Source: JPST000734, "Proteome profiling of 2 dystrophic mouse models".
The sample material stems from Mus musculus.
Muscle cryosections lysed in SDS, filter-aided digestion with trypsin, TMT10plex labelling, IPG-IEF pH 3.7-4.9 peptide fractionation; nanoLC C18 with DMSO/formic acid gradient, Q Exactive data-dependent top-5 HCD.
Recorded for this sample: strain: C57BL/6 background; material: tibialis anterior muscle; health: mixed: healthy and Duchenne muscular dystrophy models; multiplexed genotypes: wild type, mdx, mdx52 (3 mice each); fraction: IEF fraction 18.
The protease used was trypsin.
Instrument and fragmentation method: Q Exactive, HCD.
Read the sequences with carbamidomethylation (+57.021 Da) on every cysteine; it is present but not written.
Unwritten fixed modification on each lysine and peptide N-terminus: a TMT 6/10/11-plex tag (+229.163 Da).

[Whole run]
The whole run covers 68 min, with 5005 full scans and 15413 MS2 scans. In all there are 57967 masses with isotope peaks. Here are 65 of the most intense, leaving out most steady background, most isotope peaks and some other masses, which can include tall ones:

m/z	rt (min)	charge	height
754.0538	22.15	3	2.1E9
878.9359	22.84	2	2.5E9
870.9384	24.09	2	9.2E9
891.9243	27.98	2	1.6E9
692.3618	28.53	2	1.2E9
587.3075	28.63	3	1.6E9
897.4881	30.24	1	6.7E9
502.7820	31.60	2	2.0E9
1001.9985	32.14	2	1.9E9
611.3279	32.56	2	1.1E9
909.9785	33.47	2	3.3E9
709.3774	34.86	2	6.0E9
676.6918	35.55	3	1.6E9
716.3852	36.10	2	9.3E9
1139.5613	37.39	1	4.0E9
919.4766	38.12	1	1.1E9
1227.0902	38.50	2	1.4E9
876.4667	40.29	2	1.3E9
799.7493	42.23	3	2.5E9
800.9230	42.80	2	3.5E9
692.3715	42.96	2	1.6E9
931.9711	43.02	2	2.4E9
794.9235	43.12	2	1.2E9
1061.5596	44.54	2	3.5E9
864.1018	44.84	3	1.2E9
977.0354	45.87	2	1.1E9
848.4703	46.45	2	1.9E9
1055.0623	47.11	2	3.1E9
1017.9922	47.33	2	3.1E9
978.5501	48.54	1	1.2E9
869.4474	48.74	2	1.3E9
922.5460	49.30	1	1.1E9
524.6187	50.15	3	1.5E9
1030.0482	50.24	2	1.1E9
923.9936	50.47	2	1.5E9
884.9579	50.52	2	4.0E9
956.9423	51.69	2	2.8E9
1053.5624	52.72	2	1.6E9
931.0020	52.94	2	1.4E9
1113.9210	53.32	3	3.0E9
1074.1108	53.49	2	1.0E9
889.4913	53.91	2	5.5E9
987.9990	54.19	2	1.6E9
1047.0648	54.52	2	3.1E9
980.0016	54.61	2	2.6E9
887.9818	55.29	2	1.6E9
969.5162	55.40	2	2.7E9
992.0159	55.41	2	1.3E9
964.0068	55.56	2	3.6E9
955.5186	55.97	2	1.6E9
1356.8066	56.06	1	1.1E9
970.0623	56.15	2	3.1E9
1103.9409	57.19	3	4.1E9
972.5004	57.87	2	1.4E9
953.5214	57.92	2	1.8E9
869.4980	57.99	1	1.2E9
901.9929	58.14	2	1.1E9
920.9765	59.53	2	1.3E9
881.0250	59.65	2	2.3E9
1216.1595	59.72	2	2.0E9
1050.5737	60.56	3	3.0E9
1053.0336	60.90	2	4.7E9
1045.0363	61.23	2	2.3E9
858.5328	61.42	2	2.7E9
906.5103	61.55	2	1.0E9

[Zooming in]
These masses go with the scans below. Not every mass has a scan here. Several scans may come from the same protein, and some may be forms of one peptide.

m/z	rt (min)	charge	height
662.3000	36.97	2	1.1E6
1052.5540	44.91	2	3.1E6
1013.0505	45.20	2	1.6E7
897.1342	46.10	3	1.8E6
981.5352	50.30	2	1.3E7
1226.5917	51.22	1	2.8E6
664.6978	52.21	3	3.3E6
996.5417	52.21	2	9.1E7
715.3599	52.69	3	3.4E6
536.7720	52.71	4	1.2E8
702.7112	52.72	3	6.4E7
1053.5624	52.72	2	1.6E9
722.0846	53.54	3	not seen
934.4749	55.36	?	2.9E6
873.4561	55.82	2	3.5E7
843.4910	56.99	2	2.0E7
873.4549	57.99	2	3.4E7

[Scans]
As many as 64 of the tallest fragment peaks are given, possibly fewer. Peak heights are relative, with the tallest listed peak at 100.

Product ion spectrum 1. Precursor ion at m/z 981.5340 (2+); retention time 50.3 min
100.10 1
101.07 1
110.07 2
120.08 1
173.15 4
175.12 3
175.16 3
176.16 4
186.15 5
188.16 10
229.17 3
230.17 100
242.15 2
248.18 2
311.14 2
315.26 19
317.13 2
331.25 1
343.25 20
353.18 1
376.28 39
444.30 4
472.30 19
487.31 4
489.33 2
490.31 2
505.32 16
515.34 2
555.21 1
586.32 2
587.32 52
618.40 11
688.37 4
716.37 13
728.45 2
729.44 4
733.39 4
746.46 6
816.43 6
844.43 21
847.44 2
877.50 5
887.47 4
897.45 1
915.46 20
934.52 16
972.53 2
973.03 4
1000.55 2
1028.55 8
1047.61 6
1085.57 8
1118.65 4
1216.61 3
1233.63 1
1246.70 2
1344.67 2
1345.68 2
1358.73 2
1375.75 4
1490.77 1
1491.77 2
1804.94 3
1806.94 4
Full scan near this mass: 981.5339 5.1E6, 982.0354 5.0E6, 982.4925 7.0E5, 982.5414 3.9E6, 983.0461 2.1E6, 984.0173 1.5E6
Peptide call: IEDEQALGMQLQ[Deamidated]K
P(correct): 99%
Alternatives: none found
Source protein: Myosin-4 (Myh4, Q5SX39) (or a close relative)
Peaks accounted for:
101.07	imm Q
230.17	whole tag
242.15	int QL
315.26	a1
317.13	int GMQ
343.25	b1
376.28	y1
444.30	a2
472.30	b2
487.31	y2-H2O
505.32	y2
587.32	b3
618.40	y3
688.37	y10 2+
716.37	b4
728.45	y4-H2O
729.44	y4-NH3
746.46	y4
816.43	a5
844.43	b5
877.50	y5
887.47	a6
897.45	b6-H2O
915.46	b6
934.52	y6
972.53	precursor-H2O 2+
973.03	precursor-NH3 2+
1000.55	a7
1028.55	b7
1047.61	y7
1085.57	b8
1118.65	y8
1216.61	b9
1246.70	y9
1344.67	b10
1345.68	b10 isotope
1358.73	y10-NH3
1375.75	y10
1490.77	y11
1491.77	y11 isotope

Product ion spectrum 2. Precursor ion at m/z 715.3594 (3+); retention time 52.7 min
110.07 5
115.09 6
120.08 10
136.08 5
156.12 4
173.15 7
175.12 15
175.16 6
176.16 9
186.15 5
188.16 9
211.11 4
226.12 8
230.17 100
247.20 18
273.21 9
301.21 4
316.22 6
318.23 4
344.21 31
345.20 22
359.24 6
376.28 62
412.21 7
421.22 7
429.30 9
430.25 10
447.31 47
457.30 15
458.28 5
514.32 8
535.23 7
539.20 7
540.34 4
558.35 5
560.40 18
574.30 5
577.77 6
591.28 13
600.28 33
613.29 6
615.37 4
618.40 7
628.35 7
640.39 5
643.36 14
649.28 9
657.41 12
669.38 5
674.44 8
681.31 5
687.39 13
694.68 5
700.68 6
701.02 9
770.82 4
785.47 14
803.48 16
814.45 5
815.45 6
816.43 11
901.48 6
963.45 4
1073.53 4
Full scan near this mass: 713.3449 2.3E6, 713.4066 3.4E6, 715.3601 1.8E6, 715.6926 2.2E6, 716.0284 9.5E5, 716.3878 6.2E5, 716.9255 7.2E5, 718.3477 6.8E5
Peptide call: NLTEEMAGLDENIAK, carrying a calcium ion in place of two protons (+37.947 Da) at an undetermined site
P(correct): 90%
Alternatives: none found
Source protein: Myosin-4 (Myh4, Q5SX39) (or a close relative)
Peaks accounted for:
230.17	whole tag
316.22	a1
344.21	b1
376.28	y1
429.30	a2
447.31	y2
457.30	b2
540.34	b3-H2O
558.35	b3
560.40	y3
657.41	y4-NH3
669.38	b4-H2O
674.44	y4
687.39	b4
785.47	y5-H2O
803.48	y5
816.43	b5

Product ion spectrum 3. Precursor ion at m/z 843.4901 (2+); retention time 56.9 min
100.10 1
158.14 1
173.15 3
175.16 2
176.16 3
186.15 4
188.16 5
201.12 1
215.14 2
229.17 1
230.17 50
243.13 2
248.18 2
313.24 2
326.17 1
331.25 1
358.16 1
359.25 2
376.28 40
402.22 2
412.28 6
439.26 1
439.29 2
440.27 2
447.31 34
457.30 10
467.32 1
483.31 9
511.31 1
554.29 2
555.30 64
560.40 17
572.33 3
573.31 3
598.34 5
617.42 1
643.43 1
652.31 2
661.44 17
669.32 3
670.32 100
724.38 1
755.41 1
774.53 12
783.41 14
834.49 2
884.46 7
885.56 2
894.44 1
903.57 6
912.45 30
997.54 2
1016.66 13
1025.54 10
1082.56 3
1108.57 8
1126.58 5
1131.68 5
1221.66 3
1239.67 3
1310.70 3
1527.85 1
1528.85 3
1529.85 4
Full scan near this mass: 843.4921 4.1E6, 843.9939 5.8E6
Peptide call: D[Dehydrated]IDDLELTLAK
P(correct): 80%
Alternatives: DID[Dehydrated]DLELTLAK, probability 5%
Same sequence; the site is what is uncertain.
Source protein: Myosin-4 (Myh4, Q5SX39) (or a close relative)
Peaks accounted for, taking the likeliest candidate:
215.14	int LT
230.17	whole tag
243.13	int LE
358.16	int DLE
359.25	y1-NH3
376.28	y1
412.28	a2
440.27	b2
447.31	y2
555.30	b3
560.40	y3
643.43	y4-H2O
652.31	b4-H2O
661.44	y4
670.32	b4
755.41	a5
774.53	y5
783.41	b5
834.49	precursor-H2O 2+
884.46	a6
885.56	y6-H2O
894.44	b6-H2O
903.57	y6
912.45	b6
997.54	a7
1016.66	y7
1025.54	b7
1108.57	b8-H2O
1126.58	b8
1131.68	y8
1221.66	b9-H2O
1239.67	b9
1310.70	b10

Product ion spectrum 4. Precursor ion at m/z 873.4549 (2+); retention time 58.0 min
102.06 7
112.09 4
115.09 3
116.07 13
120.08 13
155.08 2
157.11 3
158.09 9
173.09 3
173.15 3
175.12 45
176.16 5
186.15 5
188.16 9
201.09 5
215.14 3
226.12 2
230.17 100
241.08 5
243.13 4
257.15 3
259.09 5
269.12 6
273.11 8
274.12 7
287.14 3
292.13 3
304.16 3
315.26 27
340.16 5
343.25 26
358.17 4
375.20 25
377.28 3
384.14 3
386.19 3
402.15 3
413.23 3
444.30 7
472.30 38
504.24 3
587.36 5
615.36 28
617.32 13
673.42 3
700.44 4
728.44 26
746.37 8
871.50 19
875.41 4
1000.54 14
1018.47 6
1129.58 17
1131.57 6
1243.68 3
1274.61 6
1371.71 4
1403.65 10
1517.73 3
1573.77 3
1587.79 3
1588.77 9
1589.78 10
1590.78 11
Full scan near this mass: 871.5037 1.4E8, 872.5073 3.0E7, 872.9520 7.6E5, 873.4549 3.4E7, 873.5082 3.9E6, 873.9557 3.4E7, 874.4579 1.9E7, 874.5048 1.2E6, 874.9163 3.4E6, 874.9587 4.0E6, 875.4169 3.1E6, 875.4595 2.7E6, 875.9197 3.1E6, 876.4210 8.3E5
Peptide call: IEE[Methyl]LE[Methyl]EEIEAER
P(correct): 45%
Alternatives: IEE[Methyl]LE[Methyl]EELEAER, probability 45%
The sequence fits with Ile and with Leu.
Source protein: Myosin-4 (Myh4, Q5SX39) (or a close relative)
Peaks accounted for, taking the likeliest candidate:
102.06	imm E
112.09	imm R-NH3
157.11	y1-H2O
158.09	y1-NH3
173.09	int EA-CO
175.12	y1
201.09	int EA
215.14	int EI-CO
230.17	whole tag
241.08	int EE-H2O
243.13	int EI
257.15	int E[Methyl]L
259.09	int EE
273.11	int EE[Methyl]
287.14	y2-NH3
304.16	y2
315.26	a1
343.25	b1
358.17	y3-NH3
375.20	y3
384.14	int E[Methyl]EE-H2O
386.19	int EE[Methyl]L
402.15	int E[Methyl]EE
444.30	a2
472.30	b2
504.24	y4
587.36	a3
615.36	b3
617.32	y5
700.44	a4
728.44	b4
746.37	y6
871.50	b5
875.41	y7
1000.54	b6
1018.47	y8
1129.58	b7
1274.61	y10
1371.71	b9
1403.65	y11

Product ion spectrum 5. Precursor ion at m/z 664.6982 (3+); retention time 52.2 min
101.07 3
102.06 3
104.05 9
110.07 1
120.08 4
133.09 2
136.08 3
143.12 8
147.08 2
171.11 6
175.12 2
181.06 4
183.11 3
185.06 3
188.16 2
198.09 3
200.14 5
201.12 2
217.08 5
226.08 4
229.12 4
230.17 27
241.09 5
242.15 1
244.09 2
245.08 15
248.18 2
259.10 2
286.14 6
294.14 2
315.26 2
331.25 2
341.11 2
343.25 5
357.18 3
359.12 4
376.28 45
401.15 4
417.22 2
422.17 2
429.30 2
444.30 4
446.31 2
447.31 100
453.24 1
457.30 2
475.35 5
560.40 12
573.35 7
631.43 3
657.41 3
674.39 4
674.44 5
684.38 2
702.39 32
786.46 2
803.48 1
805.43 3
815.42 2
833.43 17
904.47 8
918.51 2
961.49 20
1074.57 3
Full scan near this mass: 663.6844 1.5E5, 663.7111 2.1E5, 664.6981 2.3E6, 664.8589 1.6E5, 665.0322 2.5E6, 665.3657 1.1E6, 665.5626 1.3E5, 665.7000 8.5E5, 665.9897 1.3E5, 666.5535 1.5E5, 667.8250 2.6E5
Relative to scan 2, the neutral mass is about 151.98 Da lighter. Shared peaks include that scan's y1, y2, y3, y4 and y5.
Peptide call: LTEEMAGLDENIAK
P(correct): 99%
Alternatives: none found
Source protein: Myosin-4 (Myh4, Q5SX39) (or a close relative)
Peaks accounted for:
102.06	imm E
104.05	imm M
143.12	int GL-CO
171.11	int GL
201.12	int LD-CO
217.08	int DE-CO
226.08	int EN-H2O
229.12	int LD
230.17	whole tag
242.15	int AGL
244.09	int EN
245.08	int DE
286.14	int GLD
315.26	a1
341.11	int DEN-H2O
343.25	b1
357.18	int ENI
359.12	int DEN
376.28	y1
429.30	y2-H2O
444.30	b2
447.31	y2
560.40	y3
573.35	b3
657.41	y4-NH3
674.39	a4
674.44	y4
684.38	b4-H2O
702.39	b4
786.46	y5-NH3
803.48	y5
805.43	a5
815.42	b5-H2O
833.43	b5
904.47	b6
918.51	y6
961.49	b7
1074.57	b8

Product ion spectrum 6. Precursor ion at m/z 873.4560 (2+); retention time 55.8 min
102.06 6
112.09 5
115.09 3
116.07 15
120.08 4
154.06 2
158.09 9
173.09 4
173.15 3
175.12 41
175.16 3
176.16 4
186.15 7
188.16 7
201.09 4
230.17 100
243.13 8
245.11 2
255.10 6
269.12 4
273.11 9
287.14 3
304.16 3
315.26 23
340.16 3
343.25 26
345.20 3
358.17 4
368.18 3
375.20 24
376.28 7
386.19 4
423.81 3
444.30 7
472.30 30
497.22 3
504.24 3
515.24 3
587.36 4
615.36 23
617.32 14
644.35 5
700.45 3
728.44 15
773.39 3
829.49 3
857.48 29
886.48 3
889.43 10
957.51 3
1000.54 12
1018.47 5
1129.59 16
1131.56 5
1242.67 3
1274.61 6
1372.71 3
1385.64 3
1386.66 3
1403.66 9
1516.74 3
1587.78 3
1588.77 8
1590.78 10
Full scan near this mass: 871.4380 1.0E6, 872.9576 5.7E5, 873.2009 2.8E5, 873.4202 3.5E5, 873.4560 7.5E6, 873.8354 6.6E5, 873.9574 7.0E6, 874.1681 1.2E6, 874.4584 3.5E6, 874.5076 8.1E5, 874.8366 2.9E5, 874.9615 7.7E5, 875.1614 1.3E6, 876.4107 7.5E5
Peptide call: IEE[Methyl]LEE[Methyl]EIEAER
P(correct): 45%
Alternatives: IEE[Methyl]LEE[Methyl]ELEAER, probability 45%
The sequence fits with Ile and with Leu.
Source protein: Myosin-4 (Myh4, Q5SX39) (or a close relative)
Peaks accounted for, taking the likeliest candidate:
102.06	imm E
112.09	imm R-NH3
158.09	y1-NH3
173.09	int EA-CO
175.12	y1
201.09	int EA
230.17	whole tag
243.13	int LE
245.11	int EE[Methyl]-CO
255.10	int EE[Methyl]-H2O
273.11	int EE[Methyl]
287.14	y2-NH3
304.16	y2
315.26	a1
343.25	b1
358.17	y3-NH3
368.18	int EE[Methyl]L-H2O
375.20	y3
386.19	int EE[Methyl]L
444.30	a2
472.30	b2
504.24	y4
515.24	int EE[Methyl]LE
587.36	a3
615.36	b3
617.32	y5
700.45	a4
728.44	b4
829.49	a5
857.48	b5
889.43	y7
1000.54	b6
1018.47	y8
1129.59	b7
1131.56	y9
1242.67	b8
1274.61	y10
1385.64	y11-H2O
1386.66	y11-H2O isotope
1403.66	y11

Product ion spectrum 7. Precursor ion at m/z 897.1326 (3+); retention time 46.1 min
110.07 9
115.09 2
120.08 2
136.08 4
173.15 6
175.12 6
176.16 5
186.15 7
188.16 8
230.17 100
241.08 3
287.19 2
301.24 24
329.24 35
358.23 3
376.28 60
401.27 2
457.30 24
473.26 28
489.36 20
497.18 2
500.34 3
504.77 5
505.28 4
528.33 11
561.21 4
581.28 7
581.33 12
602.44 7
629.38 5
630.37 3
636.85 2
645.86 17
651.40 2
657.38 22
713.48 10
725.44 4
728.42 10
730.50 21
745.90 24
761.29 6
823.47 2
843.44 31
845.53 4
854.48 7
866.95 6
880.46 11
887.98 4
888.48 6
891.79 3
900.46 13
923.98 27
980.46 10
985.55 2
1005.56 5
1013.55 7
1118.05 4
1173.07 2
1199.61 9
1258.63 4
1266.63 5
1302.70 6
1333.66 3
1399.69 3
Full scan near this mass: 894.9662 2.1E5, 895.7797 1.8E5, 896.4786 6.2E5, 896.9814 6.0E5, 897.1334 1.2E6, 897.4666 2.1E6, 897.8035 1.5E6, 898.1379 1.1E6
Peptide call: VQAEADGLADAEERCDQLIK
P(correct): 99%
Alternatives: none found
Source protein: Myosin-4 (Myh4, Q5SX39)
Peaks accounted for:
230.17	whole tag
301.24	a1
329.24	b1
376.28	y1
457.30	b2
489.36	y2
500.34	a3
528.33	b3
561.21	int ERCD
581.33	y7 2+
602.44	y3
629.38	a4
636.85	y8-H2O 2+
645.86	y8 2+
657.38	b4
713.48	y4-NH3
728.42	b5
730.50	y4
745.90	y10 2+
843.44	b6
845.53	y5
900.46	b7
923.98	y14 2+
980.46	b16 2+
985.55	a8
1005.56	y6
1013.55	b8
1199.61	b10
1399.69	b12

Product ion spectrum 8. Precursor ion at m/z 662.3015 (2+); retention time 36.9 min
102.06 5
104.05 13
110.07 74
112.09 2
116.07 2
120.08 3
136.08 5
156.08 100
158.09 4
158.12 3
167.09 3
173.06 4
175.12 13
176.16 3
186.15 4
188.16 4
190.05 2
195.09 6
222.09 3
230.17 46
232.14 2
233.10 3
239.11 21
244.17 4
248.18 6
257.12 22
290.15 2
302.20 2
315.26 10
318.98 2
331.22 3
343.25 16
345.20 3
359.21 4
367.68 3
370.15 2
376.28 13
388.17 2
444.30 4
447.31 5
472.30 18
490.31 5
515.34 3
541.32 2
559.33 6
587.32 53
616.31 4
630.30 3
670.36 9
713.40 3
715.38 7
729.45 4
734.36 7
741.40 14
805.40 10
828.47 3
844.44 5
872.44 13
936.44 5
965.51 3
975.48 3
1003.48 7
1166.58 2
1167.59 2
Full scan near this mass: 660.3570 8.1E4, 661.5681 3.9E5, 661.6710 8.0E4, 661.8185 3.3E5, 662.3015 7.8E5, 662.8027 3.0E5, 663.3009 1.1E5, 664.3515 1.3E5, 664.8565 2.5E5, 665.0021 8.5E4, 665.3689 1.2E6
Peptide call: IEDM[Oxidation]AMMTH
P(correct): 50%
Alternatives: LEDM[Oxidation]AMMTH, probability 50%
The sequence fits with Ile and with Leu.
Source protein: Myosin-4 (Myh4, Q5SX39) (or a close relative)
Peaks accounted for, taking the likeliest candidate:
102.06	imm E
104.05	imm M
110.07	imm H
156.08	y1
230.17	whole tag
233.10	int MT
239.11	y2-H2O
257.12	y2
315.26	a1
343.25	b1
370.15	y3-H2O
388.17	y3
444.30	a2
472.30	b2
559.33	a3
587.32	b3
630.30	precursor-CH4SO 2+
670.36	b4-CH4SO
734.36	b4
741.40	b5-CH4SO
805.40	b5
872.44	b6-CH4SO
936.44	b6
1003.48	b7-CH4SO

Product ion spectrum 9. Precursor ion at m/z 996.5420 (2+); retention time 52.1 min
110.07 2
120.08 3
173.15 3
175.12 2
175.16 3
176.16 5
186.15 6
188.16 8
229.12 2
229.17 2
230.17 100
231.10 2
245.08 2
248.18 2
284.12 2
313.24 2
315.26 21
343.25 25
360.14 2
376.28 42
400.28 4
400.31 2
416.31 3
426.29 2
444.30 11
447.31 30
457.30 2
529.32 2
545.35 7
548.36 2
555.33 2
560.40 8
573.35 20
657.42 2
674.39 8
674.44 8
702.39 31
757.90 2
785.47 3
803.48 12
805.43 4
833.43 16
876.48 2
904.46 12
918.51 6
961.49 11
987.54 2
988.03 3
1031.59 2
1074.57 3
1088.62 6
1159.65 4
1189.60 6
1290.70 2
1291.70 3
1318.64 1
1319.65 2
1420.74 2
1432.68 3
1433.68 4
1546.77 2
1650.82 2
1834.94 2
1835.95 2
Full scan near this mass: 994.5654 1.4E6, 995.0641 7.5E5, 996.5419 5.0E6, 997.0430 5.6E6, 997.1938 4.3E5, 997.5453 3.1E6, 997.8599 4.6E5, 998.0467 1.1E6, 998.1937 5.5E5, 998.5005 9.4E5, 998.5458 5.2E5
The same neutral mass as scan 5, at another charge and at about the same time. Shared peaks include scan 5's b7, b8, y1, y2, y3, y4, y5 and y6.
Peptide call: LTEEMAGLDENIAK
P(correct): 99%
Alternatives: none found
Source protein: Myosin-4 (Myh4, Q5SX39) (or a close relative)
Peaks accounted for:
229.12	int LD
230.17	whole tag
231.10	int TE
245.08	int DE
315.26	a1
343.25	b1
360.14	int TEE
376.28	y1
416.31	a2
426.29	b2-H2O
444.30	b2
447.31	y2
545.35	a3
555.33	b3-H2O
560.40	y3
573.35	b3
657.42	y4-NH3
674.39	a4
674.44	y4
702.39	b4
785.47	y5-H2O
803.48	y5
805.43	a5
833.43	b5
876.48	a6
904.46	b6
918.51	y6
961.49	b7
987.54	precursor-H2O 2+
988.03	precursor-NH3 2+
1031.59	y7
1074.57	b8
1088.62	y8
1159.65	y9
1189.60	b9
1290.70	y10
1291.70	y10 isotope
1318.64	b10
1319.65	b10 isotope
1432.68	b11
1433.68	b11 isotope

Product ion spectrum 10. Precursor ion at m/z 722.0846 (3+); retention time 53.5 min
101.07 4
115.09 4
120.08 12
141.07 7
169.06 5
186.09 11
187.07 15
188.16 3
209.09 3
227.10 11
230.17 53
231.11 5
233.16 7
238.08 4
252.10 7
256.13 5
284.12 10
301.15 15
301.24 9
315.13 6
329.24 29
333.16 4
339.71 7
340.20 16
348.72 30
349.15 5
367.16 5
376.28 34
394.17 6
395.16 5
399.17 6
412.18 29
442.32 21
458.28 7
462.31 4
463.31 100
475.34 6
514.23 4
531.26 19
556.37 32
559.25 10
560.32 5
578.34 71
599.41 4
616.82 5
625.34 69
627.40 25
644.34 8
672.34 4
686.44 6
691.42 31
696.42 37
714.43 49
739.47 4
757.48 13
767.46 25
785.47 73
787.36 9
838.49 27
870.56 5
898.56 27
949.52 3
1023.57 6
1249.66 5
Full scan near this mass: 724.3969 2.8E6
Peptide call: ILNASAIPEGQFIDSK isolated at M+3
P(correct): 90%
Alternatives: none found
Source protein: a variant or close relative of Myosin-4 (Myh4, Q5SX39)
Peaks accounted for:
101.07	imm Q
120.08	imm F
230.17	whole tag
284.12	int PEG
315.13	int EGQ
333.16	int GQF
376.28	y1
412.18	int PEGQ
463.31	y2
559.25	int PEGQF
560.32	y3-H2O
578.34	y3
616.82	y9-NH3 2+
625.34	y9 2+
672.34	int PEGQFI
691.42	y4
838.49	y5
949.52	y6-NH3
1023.57	y7
1249.66	y9

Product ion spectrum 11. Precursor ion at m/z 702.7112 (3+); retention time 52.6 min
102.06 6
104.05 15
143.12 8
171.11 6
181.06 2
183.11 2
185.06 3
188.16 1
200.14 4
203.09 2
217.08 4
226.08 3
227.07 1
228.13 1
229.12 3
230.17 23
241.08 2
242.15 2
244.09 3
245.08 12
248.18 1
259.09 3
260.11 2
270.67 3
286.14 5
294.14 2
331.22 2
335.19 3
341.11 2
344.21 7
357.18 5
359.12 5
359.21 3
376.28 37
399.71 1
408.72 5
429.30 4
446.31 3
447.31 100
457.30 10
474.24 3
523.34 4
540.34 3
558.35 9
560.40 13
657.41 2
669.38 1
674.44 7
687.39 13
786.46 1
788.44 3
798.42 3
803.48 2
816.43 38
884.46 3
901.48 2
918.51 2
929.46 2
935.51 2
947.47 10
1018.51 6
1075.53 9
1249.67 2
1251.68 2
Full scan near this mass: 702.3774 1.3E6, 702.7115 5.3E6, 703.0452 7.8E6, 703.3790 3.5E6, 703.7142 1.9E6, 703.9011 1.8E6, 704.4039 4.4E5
Against scan 2, this peptide measures about 37.94 Da lighter. Shared peaks include that scan's b3, b4, b5, y1, y2, y3, y4 and y5.
Peptide call: NLTEEMAGLDENIAK
P(correct): 99%
Alternatives: none found
Source protein: Myosin-4 (Myh4, Q5SX39) (or a close relative)
Peaks accounted for:
102.06	imm E
104.05	imm M
143.12	int GL-CO
171.11	int GL
200.14	int NI-CO
203.09	int MA
217.08	int DE-CO
226.08	int EN-H2O
227.07	int DE-H2O
228.13	int NI
229.12	int LD
230.17	whole tag
241.08	int EE-H2O
242.15	int AGL
244.09	int EN
245.08	int DE
259.09	int EE
260.11	int MAG
286.14	int GLD
341.11	int DEN-H2O
344.21	b1
357.18	int ENI
359.12	int DEN
376.28	y1
429.30	a2
447.31	y2
457.30	b2
540.34	b3-H2O
558.35	b3
560.40	y3
657.41	y4-NH3
669.38	b4-H2O
674.44	y4
687.39	b4
786.46	y5-NH3
788.44	a5
798.42	b5-H2O
803.48	y5
816.43	b5
901.48	y6-NH3
918.51	y6
929.46	b6-H2O
947.47	b6
1018.51	b7
1075.53	b8

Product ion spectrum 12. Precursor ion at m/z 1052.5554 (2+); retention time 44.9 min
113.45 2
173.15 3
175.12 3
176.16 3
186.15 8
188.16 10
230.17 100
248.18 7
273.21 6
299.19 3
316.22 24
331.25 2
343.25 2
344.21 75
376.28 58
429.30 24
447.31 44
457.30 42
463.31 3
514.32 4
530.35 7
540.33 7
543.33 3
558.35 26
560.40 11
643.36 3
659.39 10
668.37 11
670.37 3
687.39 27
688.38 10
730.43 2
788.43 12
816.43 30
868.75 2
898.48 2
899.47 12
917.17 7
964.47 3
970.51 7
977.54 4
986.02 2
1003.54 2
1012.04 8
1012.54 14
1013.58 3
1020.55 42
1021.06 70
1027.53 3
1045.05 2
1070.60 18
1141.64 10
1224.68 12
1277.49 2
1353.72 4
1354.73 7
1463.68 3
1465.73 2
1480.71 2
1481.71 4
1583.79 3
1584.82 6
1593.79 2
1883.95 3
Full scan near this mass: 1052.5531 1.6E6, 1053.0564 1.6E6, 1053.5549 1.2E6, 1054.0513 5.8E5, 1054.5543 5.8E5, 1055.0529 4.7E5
Relative to scan 11, this peptide measures about 2.02 Da lighter. Shared peaks include that scan's b1, b2, b3, b4, b5, y1, y2 and y3.
Peptide call: NLTEEM[Oxidation]AGLD[Dehydrated]ENIAK
P(correct): 75%
Alternatives: NLTEEM[Oxidation]AGLDE[Dehydrated]NIAK, probability 10%
Same sequence; the site is what is uncertain.
Source protein: Myosin-4 (Myh4, Q5SX39) (or a close relative)
Peaks accounted for, taking the likeliest candidate:
230.17	whole tag
316.22	a1
344.21	b1
376.28	y1
429.30	a2
447.31	y2
457.30	b2
530.35	a3
540.33	b3-H2O
558.35	b3
560.40	y3
659.39	a4
687.39	b4
788.43	a5
816.43	b5
899.47	b6-CH4SO
970.51	b7-CH4SO
1013.58	y7
1020.55	precursor-CH4SO 2+
1021.06	precursor-CH4SO 2+ isotope
1027.53	b8-CH4SO
1070.60	y8
1141.64	y9
1224.68	y10-CH4SO
1353.72	y11-CH4SO
1480.71	b12-CH4SO
1481.71	b12-CH4SO isotope
1593.79	b13-CH4SO

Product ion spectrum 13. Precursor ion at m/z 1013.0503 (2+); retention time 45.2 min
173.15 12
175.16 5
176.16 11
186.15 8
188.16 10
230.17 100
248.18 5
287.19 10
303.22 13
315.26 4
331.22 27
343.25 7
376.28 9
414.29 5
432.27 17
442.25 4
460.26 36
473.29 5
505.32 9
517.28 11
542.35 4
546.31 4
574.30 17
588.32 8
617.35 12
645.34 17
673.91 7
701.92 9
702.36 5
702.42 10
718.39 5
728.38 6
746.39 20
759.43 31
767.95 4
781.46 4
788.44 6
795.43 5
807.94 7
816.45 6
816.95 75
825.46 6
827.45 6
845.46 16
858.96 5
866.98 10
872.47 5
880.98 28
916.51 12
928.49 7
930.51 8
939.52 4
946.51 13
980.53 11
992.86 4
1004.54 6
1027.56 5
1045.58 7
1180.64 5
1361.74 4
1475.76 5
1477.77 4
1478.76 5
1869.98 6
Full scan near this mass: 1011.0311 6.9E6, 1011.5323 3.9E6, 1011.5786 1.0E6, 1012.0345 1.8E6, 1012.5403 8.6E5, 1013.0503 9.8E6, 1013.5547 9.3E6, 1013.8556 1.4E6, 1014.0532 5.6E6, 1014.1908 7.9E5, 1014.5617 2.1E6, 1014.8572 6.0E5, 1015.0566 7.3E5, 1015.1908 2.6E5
Peptide call: TEGGATVTVKDDQVF
P(correct): 99%
Alternatives: none found
Source protein: Myosin-4 (Myh4, Q5SX39)
Peaks accounted for:
230.17	whole tag
303.22	a1
331.22	b1
432.27	a2
442.25	b2-H2O
460.26	b2
473.29	int KD
517.28	b3
546.31	a4
574.30	b4
588.32	int KDD
617.35	a5
645.34	b5
701.92	b10 2+
702.42	b10 2+ isotope
718.39	a6
728.38	b6-H2O
746.39	b6
759.43	b11 2+
807.94	b12-H2O 2+
816.95	b12 2+
827.45	b7-H2O
845.46	b7
872.47	b13-NH3 2+
880.98	b13 2+
928.49	b8-H2O
930.51	b14 2+
946.51	b8
980.53	y6
1004.54	precursor-NH3 2+
1027.56	b9-H2O
1045.58	b9
1180.64	y8

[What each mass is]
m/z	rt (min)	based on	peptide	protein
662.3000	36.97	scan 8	IEDM[Oxidation]AMMTH (I or L uncertain)	Myh4 (or a close relative)
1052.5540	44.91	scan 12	NLTEEM[Oxidation]AGLD[Dehydrated]ENIAK (site uncertain)	Myh4 (or a close relative)
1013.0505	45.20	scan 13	TEGGATVTVKDDQVF	Myh4
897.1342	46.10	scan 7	VQAEADGLADAEERCDQLIK	Myh4
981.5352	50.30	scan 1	IEDEQALGMQLQ[Deamidated]K	Myh4 (or a close relative)
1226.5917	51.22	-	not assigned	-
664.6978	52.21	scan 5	LTEEMAGLDENIAK	Myh4 (or a close relative)
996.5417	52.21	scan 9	LTEEMAGLDENIAK	Myh4 (or a close relative)
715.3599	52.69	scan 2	NLTEEMAGLDENIAK, carrying a calcium ion in place of two protons (+37.947 Da) at an undetermined site	Myh4 (or a close relative)
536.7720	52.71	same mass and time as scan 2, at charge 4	NLTEEMAGLDENIAK, carrying a calcium ion in place of two protons (+37.947 Da) at an undetermined site	Myh4 (or a close relative)
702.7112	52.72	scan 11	NLTEEMAGLDENIAK	Myh4 (or a close relative)
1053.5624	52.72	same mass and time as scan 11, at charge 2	NLTEEMAGLDENIAK	Myh4 (or a close relative)
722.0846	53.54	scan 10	ILNASAIPEGQFIDSK isolated at M+3	a variant or close relative of Myh4
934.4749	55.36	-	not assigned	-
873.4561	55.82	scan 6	IEE[Methyl]LEE[Methyl]EIEAER (I or L uncertain)	Myh4 (or a close relative)
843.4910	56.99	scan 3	D[Dehydrated]IDDLELTLAK (site uncertain)	Myh4 (or a close relative)
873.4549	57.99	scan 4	IEE[Methyl]LE[Methyl]EEIEAER (I or L uncertain)	Myh4 (or a close relative)

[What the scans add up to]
- Scans 1, 2, 3, 4, 5, 6, 7, 8, 9, 10, 11, 12 and 13: 9 peptides of Myosin-4 (Myh4, Q5SX39) or of its close relatives.